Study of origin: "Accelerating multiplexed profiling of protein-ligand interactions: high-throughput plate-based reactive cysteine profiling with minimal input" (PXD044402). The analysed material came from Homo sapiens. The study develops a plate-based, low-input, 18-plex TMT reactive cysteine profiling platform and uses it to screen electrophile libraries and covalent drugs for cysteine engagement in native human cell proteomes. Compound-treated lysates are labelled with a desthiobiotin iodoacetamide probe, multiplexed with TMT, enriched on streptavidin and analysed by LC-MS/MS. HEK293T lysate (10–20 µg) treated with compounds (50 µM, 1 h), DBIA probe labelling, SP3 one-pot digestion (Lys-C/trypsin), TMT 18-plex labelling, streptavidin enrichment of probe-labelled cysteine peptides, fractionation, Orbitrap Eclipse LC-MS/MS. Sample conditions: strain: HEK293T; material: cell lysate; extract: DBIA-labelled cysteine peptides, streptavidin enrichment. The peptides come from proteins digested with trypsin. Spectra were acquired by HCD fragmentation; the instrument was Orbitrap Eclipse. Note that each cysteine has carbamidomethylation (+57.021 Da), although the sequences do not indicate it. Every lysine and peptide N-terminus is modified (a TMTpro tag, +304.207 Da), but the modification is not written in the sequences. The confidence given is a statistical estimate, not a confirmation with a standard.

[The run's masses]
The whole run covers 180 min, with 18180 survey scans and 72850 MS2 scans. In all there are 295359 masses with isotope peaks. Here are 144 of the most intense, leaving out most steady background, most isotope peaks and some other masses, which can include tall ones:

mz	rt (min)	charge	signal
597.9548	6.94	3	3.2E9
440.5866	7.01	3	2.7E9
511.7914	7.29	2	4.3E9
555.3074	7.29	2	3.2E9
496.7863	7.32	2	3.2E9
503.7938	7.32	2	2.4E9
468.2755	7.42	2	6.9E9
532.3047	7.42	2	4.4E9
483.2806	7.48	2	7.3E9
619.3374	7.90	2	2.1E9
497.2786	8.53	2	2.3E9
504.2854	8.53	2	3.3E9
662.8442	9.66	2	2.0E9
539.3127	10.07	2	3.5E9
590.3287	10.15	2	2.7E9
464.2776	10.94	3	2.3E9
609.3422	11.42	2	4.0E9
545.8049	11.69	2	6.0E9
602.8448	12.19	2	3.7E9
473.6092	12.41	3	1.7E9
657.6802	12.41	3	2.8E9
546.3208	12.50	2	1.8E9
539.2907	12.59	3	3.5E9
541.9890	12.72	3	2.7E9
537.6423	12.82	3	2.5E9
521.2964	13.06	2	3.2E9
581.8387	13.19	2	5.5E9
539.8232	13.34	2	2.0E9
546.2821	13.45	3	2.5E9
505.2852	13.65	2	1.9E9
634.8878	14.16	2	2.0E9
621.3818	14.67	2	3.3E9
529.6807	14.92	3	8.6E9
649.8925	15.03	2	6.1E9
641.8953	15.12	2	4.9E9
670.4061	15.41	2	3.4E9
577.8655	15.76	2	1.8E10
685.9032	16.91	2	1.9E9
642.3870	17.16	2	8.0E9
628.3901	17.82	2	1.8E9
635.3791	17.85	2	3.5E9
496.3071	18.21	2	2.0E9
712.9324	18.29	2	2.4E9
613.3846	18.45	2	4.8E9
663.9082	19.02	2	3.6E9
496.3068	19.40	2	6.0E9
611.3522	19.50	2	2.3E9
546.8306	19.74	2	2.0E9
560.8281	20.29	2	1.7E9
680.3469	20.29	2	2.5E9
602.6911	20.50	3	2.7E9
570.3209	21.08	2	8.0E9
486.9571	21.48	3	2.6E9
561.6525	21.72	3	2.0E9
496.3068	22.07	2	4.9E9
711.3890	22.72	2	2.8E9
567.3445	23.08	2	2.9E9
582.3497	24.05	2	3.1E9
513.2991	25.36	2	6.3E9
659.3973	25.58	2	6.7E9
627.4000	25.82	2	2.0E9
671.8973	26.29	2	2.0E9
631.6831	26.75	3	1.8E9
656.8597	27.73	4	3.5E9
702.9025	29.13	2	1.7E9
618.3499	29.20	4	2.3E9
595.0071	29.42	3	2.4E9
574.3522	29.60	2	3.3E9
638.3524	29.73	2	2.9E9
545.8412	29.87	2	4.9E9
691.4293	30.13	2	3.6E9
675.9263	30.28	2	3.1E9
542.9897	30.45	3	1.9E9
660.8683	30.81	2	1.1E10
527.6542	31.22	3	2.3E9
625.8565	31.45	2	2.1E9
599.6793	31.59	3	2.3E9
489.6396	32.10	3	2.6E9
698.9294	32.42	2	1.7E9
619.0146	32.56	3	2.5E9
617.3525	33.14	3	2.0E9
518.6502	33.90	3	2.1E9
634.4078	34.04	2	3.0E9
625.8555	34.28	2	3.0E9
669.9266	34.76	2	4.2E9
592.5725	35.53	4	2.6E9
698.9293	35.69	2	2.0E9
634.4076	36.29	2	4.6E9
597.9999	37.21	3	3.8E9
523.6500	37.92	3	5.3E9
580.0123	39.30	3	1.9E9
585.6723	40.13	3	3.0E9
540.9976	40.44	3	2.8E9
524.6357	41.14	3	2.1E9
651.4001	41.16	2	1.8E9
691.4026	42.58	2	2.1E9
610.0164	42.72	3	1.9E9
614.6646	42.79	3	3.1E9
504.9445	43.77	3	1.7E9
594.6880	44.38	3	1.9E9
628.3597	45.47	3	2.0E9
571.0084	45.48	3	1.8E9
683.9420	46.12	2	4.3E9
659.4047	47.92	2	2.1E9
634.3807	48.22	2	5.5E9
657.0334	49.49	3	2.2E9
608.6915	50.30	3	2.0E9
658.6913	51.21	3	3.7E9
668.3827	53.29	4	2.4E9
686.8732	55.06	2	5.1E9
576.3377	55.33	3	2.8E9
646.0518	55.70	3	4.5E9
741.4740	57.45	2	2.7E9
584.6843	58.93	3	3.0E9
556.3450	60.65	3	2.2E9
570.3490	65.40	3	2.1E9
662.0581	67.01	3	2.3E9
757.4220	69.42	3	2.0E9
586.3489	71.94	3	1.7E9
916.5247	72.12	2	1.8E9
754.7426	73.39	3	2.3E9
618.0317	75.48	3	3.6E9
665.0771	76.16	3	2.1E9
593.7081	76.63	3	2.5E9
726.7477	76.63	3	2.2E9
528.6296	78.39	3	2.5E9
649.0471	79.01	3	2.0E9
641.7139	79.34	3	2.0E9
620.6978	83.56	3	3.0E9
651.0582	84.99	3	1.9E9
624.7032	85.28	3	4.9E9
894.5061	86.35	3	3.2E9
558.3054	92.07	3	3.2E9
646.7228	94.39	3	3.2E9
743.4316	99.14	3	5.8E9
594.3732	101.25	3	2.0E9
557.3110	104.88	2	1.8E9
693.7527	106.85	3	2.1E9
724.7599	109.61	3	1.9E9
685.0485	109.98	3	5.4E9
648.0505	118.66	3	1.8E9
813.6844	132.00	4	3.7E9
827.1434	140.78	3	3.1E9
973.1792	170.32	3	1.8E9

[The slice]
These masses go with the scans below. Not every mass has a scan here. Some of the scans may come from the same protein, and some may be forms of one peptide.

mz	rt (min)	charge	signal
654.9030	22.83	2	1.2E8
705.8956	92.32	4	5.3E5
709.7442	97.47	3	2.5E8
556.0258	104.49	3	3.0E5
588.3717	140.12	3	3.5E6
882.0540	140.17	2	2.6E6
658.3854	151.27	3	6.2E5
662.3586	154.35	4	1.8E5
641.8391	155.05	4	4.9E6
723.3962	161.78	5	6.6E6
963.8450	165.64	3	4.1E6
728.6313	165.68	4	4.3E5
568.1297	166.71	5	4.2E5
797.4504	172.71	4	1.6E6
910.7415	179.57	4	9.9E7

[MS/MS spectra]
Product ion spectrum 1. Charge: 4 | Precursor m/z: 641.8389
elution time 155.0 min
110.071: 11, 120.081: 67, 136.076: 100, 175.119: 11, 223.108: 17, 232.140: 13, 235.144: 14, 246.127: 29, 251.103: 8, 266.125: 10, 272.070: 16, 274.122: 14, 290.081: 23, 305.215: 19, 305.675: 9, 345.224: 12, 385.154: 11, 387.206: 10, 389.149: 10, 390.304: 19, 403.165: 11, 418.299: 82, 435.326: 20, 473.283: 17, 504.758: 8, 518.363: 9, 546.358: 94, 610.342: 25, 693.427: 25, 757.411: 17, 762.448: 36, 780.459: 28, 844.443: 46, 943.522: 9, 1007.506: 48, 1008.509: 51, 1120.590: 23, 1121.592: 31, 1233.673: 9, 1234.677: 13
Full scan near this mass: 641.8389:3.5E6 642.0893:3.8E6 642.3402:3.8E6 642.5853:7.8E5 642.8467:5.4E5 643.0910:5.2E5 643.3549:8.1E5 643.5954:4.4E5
Plausible peptides:
#1 LQFSYVECLLYSFHQLGR	99%
Protein: Apoptosis inhibitor 5 (API5, Q9BZZ5)
Marked peaks: 136.08 is immonium Y, 546.36 is b2, 418.30 is b1, 120.08 is immonium F, 1008.51 is y8 iso1, 1007.51 is y8, 844.44 is y7, 762.45 is b4-18, 1121.59 is y9 iso1, 246.13 is int(CL-28), 780.46 is b4, 610.34 is y5, 693.43 is b3, 1120.59 is y9, 290.08 is int(EC), 305.22 is tag ion, 390.30 is a1, 223.11 is int(SY-28), 473.28 is y4, 757.41 is y6, 272.07 is int(EC-18), 274.12 is int(CL), 1234.68 is y10 iso1, 232.14 is y2, 345.22 is y3, 403.17 is int(ECL), 110.07 is immonium H, 385.15 is int(ECL-18), 175.12 is y1, 389.15 is int(VEC), 387.21 is int(CLL), 266.13 is int(HQ), 1233.67 is y10, 943.52 is b5, 518.36 is a2, 305.68 is y5^2+, 251.10 is int(SY)

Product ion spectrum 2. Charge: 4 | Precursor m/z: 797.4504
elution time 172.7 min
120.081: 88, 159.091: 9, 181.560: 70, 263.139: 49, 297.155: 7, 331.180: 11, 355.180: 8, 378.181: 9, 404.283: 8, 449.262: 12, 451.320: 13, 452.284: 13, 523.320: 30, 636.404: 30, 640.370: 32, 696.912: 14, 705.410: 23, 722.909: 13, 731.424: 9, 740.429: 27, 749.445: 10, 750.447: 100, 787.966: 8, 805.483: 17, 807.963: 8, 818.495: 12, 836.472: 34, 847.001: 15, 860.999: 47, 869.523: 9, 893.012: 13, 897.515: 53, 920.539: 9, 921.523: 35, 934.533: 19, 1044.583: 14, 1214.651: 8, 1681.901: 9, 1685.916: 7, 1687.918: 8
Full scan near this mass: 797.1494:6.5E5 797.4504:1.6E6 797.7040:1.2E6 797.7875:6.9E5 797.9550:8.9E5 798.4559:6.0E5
Plausible peptides:
#1 FAINFFTSIGLGGLTDELREHLK	99%
Protein: Pre-mRNA-splicing factor CWC22 homolog (CWC22, Q9HCG8)
Marked peaks: 750.45 is b4, 120.08 is immonium F, 897.52 is b5, 921.52 is y14^2+, 836.47 is y12^2+, 636.40 is b3, 523.32 is b2, 1044.58 is b6, 451.32 is y1, 722.91 is y9^2+, 452.28 is b1, 893.01 is y13^2+, 869.52 is a5, 807.96 is y11^2+, 1214.65 is b8-18

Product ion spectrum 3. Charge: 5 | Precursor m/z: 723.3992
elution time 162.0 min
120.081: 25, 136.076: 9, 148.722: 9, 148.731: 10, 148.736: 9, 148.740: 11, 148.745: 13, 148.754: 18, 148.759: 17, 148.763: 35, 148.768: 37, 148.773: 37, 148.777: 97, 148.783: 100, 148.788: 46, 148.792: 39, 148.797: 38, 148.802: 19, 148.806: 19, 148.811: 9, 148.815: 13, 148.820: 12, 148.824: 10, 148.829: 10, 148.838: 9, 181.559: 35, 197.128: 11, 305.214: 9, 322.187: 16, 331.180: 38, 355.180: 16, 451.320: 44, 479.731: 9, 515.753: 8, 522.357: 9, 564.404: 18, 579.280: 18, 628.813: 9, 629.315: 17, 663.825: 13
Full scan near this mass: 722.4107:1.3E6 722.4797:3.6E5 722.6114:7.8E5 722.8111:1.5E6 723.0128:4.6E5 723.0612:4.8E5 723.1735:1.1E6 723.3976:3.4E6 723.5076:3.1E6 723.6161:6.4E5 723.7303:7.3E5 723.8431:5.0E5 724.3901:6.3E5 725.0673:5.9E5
Plausible peptides:
#1 SHEGNEAQVCYFIIQLLLLKPNDFR	60%
Protein: Mediator of RNA polymerase II transcription subunit 23 (MED23, Q9ULK4), if the peptide is right
Marked peaks: 120.08 is immonium F, 579.28 is b8^2+, 322.19 is y2, 136.08 is immonium Y, 479.73 is b6^2+, 305.21 is tag ion, 628.81 is b9^2+

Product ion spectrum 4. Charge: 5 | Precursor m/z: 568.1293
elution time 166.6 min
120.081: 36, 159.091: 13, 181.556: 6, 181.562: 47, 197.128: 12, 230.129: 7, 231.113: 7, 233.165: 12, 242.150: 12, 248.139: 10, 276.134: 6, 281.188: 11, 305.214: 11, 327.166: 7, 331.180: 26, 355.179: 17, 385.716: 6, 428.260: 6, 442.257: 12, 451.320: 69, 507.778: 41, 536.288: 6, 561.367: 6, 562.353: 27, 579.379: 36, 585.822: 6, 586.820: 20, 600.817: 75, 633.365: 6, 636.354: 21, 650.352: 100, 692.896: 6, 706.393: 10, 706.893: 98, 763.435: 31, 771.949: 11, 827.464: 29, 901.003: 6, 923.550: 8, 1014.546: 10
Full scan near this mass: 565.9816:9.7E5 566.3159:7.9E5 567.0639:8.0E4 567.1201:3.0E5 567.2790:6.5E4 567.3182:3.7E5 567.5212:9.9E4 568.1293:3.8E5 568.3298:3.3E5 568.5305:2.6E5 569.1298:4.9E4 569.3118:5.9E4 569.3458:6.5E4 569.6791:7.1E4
Plausible peptides:
#1 GRDHLMWVLLQFISGSIQK	99%
Protein: Mediator of RNA polymerase II transcription subunit 23 (MED23, Q9ULK4)
Marked peaks: 650.35 is b8^2+, 706.89 is b9^2+, 600.82 is b7^2+, 451.32 is y1, 507.78 is b6^2+, 579.38 is y2, 120.08 is immonium F, 763.44 is b10^2+, 827.46 is b11^2+, 562.35 is y2-17, 159.09 is immonium W, 242.15 is int(LQ), 442.26 is b5^2+, 305.21 is tag ion, 248.14 is int(QF-28), 1014.55 is b6, 923.55 is y6, 633.37 is b3, 276.13 is int(QF), 901.00 is b12^2+, 385.72 is b4^2+, 561.37 is y2-18

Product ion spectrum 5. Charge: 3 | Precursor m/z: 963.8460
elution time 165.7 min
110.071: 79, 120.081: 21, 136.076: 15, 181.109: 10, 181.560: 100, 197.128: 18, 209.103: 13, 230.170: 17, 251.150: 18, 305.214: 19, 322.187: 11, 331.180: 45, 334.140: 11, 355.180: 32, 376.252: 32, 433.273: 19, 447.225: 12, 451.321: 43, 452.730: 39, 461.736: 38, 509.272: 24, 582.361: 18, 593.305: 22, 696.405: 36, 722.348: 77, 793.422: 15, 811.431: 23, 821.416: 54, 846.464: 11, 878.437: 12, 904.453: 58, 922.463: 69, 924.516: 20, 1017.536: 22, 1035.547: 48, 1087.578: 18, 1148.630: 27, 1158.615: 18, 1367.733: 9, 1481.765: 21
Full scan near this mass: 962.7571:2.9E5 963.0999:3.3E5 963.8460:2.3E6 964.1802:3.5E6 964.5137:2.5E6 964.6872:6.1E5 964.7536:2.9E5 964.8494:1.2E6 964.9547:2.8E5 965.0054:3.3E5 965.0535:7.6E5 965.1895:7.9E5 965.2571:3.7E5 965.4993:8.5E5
Plausible peptides:
#1 AGCEVTILFADLHAYLDNMK	99%
Protein: Tyrosine--tRNA ligase, cytoplasmic (YARS1, P54577)
Marked peaks: 110.07 is immonium H, 722.35 is b4, 922.46 is b6, 904.45 is b6-18, 821.42 is b5, 1035.55 is b7, 451.32 is y1, 696.41 is y3, 376.25 is b1, 1148.63 is b8, 811.43 is y4, 1017.54 is b7-18, 593.31 is b3, 1481.77 is b11, 120.08 is immonium F, 924.52 is y5, 433.27 is b2, 305.21 is tag ion, 582.36 is y2, 1087.58 is y6, 251.15 is int(LH), 1158.62 is y7, 793.42 is y4-18, 136.08 is immonium Y, 209.10 is int(HA), 447.23 is int(LFAD), 334.14 is int(FAD), 322.19 is int(LHA), 181.11 is int(HA-28)

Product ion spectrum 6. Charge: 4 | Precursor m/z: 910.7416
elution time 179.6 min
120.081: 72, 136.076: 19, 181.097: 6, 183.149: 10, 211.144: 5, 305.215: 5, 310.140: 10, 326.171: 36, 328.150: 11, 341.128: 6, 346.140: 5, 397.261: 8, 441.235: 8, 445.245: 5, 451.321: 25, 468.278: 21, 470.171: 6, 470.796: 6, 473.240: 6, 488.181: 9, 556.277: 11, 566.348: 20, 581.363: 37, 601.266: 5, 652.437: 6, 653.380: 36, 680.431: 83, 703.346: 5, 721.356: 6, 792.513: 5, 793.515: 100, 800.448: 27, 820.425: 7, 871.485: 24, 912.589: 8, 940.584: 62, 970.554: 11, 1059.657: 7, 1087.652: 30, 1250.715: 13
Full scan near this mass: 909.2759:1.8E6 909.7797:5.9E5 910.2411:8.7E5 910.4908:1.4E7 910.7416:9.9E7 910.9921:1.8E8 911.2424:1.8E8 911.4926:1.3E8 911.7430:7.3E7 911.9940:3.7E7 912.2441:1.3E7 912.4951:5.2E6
Plausible peptides:
#1 YLVLFFYPLDFTFVCPTEIVAFSDK	99%
Protein: Thioredoxin-dependent peroxide reductase, mitochondrial (PRDX3, P30048)
Marked peaks: 793.52 is b4, 680.43 is b3, 120.08 is immonium F, 940.58 is b5, 581.36 is b2, 653.38 is y3, 326.17 is int(PLD), 1087.65 is b6, 800.45 is y4, 451.32 is y1, 871.49 is y5, 468.28 is b1, 566.35 is y2, 136.08 is immonium Y, 1250.72 is b7, 970.55 is y6, 328.15 is int(PTE), 310.14 is int(PTE-18), 183.15 is int(PL-28), 488.18 is int(CPTE), 912.59 is a5, 441.24 is int(PTEI), 1059.66 is a6, 473.24 is int(PLDF), 721.36 is int(PLDFTF), 652.44 is a3, 305.22 is tag ion, 211.14 is int(PL)

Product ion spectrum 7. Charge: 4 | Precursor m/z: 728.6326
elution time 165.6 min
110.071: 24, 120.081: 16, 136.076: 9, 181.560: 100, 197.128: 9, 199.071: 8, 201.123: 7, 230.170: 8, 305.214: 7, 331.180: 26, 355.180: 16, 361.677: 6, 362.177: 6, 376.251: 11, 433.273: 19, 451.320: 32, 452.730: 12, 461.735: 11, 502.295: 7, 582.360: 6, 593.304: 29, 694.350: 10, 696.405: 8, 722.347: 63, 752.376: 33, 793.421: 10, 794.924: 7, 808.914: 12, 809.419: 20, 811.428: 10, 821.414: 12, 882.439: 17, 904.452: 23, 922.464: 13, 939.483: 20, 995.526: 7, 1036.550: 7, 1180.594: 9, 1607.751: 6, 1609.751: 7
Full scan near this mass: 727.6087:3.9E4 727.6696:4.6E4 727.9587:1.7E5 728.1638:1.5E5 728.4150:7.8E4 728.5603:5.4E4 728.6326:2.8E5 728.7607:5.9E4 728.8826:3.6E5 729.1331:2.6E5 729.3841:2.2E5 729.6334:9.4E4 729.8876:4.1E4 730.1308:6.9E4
Relative to scan 5, the neutral mass is about 21.99 Da heavier. The peaks in common include scan 5's b3, b4, b5, b6, y1, y2, y3 and y4.
Plausible peptides:
#1 AGCEVTILFADLHAYLDNMK + a sodium ion in place of a proton (+21.982 Da) (site open)	90%
Protein: Tyrosine--tRNA ligase, cytoplasmic (YARS1, P54577)
Marked peaks: 722.35 is b4, 451.32 is y1, 593.30 is b3, 110.07 is immonium H, 904.45 is b6-18, 433.27 is b2, 882.44 is y12^2+, 120.08 is immonium F, 922.46 is b6, 821.41 is b5, 376.25 is b1, 694.35 is a4, 811.43 is y4, 793.42 is y4-18, 136.08 is immonium Y, 696.41 is y3, 305.21 is tag ion, 201.12 is int(VT), 995.53 is y14^2+, 582.36 is y2

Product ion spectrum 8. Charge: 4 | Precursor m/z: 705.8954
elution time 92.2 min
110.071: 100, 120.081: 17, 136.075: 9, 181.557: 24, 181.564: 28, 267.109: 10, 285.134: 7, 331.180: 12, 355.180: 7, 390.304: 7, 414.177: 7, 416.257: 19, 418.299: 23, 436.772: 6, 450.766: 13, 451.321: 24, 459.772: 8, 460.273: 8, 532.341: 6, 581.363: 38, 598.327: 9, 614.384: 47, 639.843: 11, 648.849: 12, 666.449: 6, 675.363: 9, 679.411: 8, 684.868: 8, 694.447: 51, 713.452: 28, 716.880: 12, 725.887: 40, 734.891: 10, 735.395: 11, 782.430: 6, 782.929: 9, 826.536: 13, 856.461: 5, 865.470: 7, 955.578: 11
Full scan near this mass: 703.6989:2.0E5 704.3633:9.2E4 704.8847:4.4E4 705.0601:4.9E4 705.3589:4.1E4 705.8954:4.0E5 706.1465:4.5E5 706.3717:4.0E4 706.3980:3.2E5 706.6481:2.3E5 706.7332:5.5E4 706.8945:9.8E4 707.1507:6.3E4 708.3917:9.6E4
Plausible peptides:
#1 IYIHSYNTATIFHELVYK	99%
Protein: Serine/threonine-protein kinase TBK1 (TBK1, Q9UHD2)
Marked peaks: 110.07 is immonium H, 694.45 is b3, 614.38 is y2, 725.89 is b10-18^2+, 581.36 is b2, 713.45 is y3, 451.32 is y1, 418.30 is b1, 416.26 is b4^2+, 120.08 is immonium F, 826.54 is y4, 450.77 is b5-18^2+, 648.85 is b8^2+, 735.40 is b10^2+ iso1, 639.84 is b8-18^2+, 955.58 is y5, 734.89 is b10^2+, 267.11 is int(HE), 782.93 is b11-18^2+ iso1, 598.33 is b7^2+, 136.08 is immonium Y, 675.36 is b9-18^2+, 460.27 is b5^2+ iso1, 459.77 is b5^2+, 414.18 is int(FHE), 390.30 is a1, 285.13 is int(FH), 782.43 is b11-18^2+, 666.45 is a3, 856.46 is b12-17^2+

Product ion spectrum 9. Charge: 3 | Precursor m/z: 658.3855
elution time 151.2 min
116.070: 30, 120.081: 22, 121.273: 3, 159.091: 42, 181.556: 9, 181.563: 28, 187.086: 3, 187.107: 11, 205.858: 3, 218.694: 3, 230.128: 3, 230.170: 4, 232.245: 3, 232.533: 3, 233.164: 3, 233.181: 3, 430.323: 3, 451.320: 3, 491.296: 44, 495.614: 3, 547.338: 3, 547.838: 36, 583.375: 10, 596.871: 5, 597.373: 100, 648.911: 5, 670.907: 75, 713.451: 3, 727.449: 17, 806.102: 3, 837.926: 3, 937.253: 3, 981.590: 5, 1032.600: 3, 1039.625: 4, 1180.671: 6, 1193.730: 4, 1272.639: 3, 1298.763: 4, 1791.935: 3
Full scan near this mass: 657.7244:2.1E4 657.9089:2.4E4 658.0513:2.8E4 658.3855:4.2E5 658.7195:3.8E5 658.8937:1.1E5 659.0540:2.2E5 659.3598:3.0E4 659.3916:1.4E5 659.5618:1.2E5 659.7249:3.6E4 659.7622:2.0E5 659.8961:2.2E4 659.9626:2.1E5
Plausible peptides:
#1 KEDLVFIFWAP	99%
Protein: Cofilin-1 (CFL1, P23528) (or a close relative)
Marked peaks: 597.37 is b5^2+, 670.91 is b6^2+, 491.30 is b3^2+, 159.09 is immonium W, 547.84 is b4^2+, 116.07 is y1, 120.08 is immonium F, 727.45 is b7^2+, 187.11 is y2, 981.59 is b3, 1193.73 is b5

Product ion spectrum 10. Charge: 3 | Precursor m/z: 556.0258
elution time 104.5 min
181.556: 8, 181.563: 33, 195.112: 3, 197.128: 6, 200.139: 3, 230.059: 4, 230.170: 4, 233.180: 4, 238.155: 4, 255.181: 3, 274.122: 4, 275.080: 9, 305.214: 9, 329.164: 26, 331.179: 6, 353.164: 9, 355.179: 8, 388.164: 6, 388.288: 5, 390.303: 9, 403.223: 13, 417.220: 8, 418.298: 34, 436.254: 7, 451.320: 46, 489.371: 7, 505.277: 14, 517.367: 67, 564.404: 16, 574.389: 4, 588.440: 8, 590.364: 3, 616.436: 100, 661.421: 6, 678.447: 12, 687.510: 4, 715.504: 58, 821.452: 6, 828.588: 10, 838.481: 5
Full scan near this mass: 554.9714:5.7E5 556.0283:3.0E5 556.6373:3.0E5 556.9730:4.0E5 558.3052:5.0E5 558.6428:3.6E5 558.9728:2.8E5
Plausible peptides:
#1 LVVVLCNLK	99%
Protein: Tyrosine--tRNA ligase, cytoplasmic (YARS1, P54577)
Marked peaks: 616.44 is b3, 517.37 is b2, 715.50 is b4, 451.32 is y1, 418.30 is b1, 564.40 is y2, 678.45 is y3, 828.59 is b5, 390.30 is a1, 305.21 is tag ion, 275.08 is int(CN), 588.44 is a3, 489.37 is a2, 661.42 is y3-17, 821.45 is y4-17, 388.16 is int(LCN), 838.48 is y4, 274.12 is int(LC), 687.51 is a4

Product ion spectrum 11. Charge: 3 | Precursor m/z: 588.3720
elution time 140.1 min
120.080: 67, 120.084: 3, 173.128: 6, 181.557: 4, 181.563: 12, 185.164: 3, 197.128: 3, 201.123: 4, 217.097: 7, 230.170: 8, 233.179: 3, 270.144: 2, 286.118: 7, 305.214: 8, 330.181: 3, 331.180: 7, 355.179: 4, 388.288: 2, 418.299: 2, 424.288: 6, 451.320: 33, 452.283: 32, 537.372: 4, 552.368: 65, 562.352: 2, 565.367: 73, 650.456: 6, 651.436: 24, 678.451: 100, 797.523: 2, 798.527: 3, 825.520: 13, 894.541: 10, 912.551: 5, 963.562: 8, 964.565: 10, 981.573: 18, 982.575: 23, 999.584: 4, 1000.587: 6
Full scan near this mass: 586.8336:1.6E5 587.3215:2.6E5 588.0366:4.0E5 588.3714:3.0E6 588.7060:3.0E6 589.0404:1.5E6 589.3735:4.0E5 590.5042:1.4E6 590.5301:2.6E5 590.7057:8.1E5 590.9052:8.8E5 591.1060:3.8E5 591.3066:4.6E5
Plausible peptides:
#1 FLLFSSLVTK	99%
Protein: BOS complex subunit NOMO1 (NOMO1, Q15155) (or a close relative)
Marked peaks: 678.45 is b3, 565.37 is b2, 120.08 is immonium F, 552.37 is y2, 451.32 is y1, 452.28 is b1, 651.44 is y3, 981.57 is b6-18, 825.52 is b4, 894.54 is b5-18, 305.21 is tag ion, 173.13 is int(SL-28), 650.46 is a3, 424.29 is a1, 912.55 is b5, 999.58 is b6, 201.12 is int(SL), 537.37 is a2, 797.52 is a4

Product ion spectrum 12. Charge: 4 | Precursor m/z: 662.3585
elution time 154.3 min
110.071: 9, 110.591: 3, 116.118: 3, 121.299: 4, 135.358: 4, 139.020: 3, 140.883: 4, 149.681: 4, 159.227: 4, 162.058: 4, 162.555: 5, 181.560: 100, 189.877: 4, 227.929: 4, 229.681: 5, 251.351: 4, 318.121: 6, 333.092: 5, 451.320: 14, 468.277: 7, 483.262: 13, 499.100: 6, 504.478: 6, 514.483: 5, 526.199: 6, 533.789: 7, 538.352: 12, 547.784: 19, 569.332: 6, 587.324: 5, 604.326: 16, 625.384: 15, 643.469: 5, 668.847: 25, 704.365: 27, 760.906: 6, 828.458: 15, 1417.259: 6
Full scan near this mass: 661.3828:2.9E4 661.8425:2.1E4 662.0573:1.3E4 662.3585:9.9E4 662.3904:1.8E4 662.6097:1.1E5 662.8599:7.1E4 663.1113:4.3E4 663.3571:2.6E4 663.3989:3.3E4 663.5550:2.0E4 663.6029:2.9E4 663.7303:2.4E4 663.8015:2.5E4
Plausible peptides:
#1 YFNVHELEALLQEMSSK	99%
Protein: Transport and Golgi organization protein 1 homolog (MIA3, Q5JRA6)
Marked peaks: 704.37 is b9^2+, 668.85 is b8^2+, 547.78 is b6^2+, 604.33 is b7^2+, 828.46 is b4, 625.38 is y3, 451.32 is y1, 483.26 is b5^2+, 538.35 is y2, 110.07 is immonium H, 468.28 is b1, 760.91 is b10^2+

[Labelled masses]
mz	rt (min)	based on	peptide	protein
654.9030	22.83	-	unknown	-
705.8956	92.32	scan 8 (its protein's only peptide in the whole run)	IYIHSYNTATIFHELVYK	TBK1 (rests on one peptide)
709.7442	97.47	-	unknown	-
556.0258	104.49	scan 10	LVVVLCNLK	YARS1
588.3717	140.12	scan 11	FLLFSSLVTK	NOMO1 (or a close relative)
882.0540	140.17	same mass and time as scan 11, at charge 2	FLLFSSLVTK	NOMO1 (or a close relative)
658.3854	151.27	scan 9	KEDLVFIFWAP	CFL1 (or a close relative)
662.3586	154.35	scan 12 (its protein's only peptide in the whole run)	YFNVHELEALLQEMSSK	MIA3 (rests on one peptide)
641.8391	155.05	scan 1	LQFSYVECLLYSFHQLGR	API5
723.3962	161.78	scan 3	SHEGNEAQVCYFIIQLLLLKPNDFR (uncertain)	MED23, if the peptide is right
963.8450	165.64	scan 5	AGCEVTILFADLHAYLDNMK	YARS1
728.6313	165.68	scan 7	AGCEVTILFADLHAYLDNMK with a sodium ion in place of a proton (+21.982 Da); the site is not settled	YARS1
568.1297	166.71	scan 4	GRDHLMWVLLQFISGSIQK	MED23
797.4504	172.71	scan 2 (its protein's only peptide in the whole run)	FAINFFTSIGLGGLTDELREHLK	CWC22 (rests on one peptide)
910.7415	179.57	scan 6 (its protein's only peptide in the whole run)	YLVLFFYPLDFTFVCPTEIVAFSDK	PRDX3 (rests on one peptide)

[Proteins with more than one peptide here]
- Scans 5, 7 and 10: 2 peptides of Tyrosine--tRNA ligase, cytoplasmic (YARS1, P54577). These scans cover residues 65-84 and 419-427 of its 528 residues.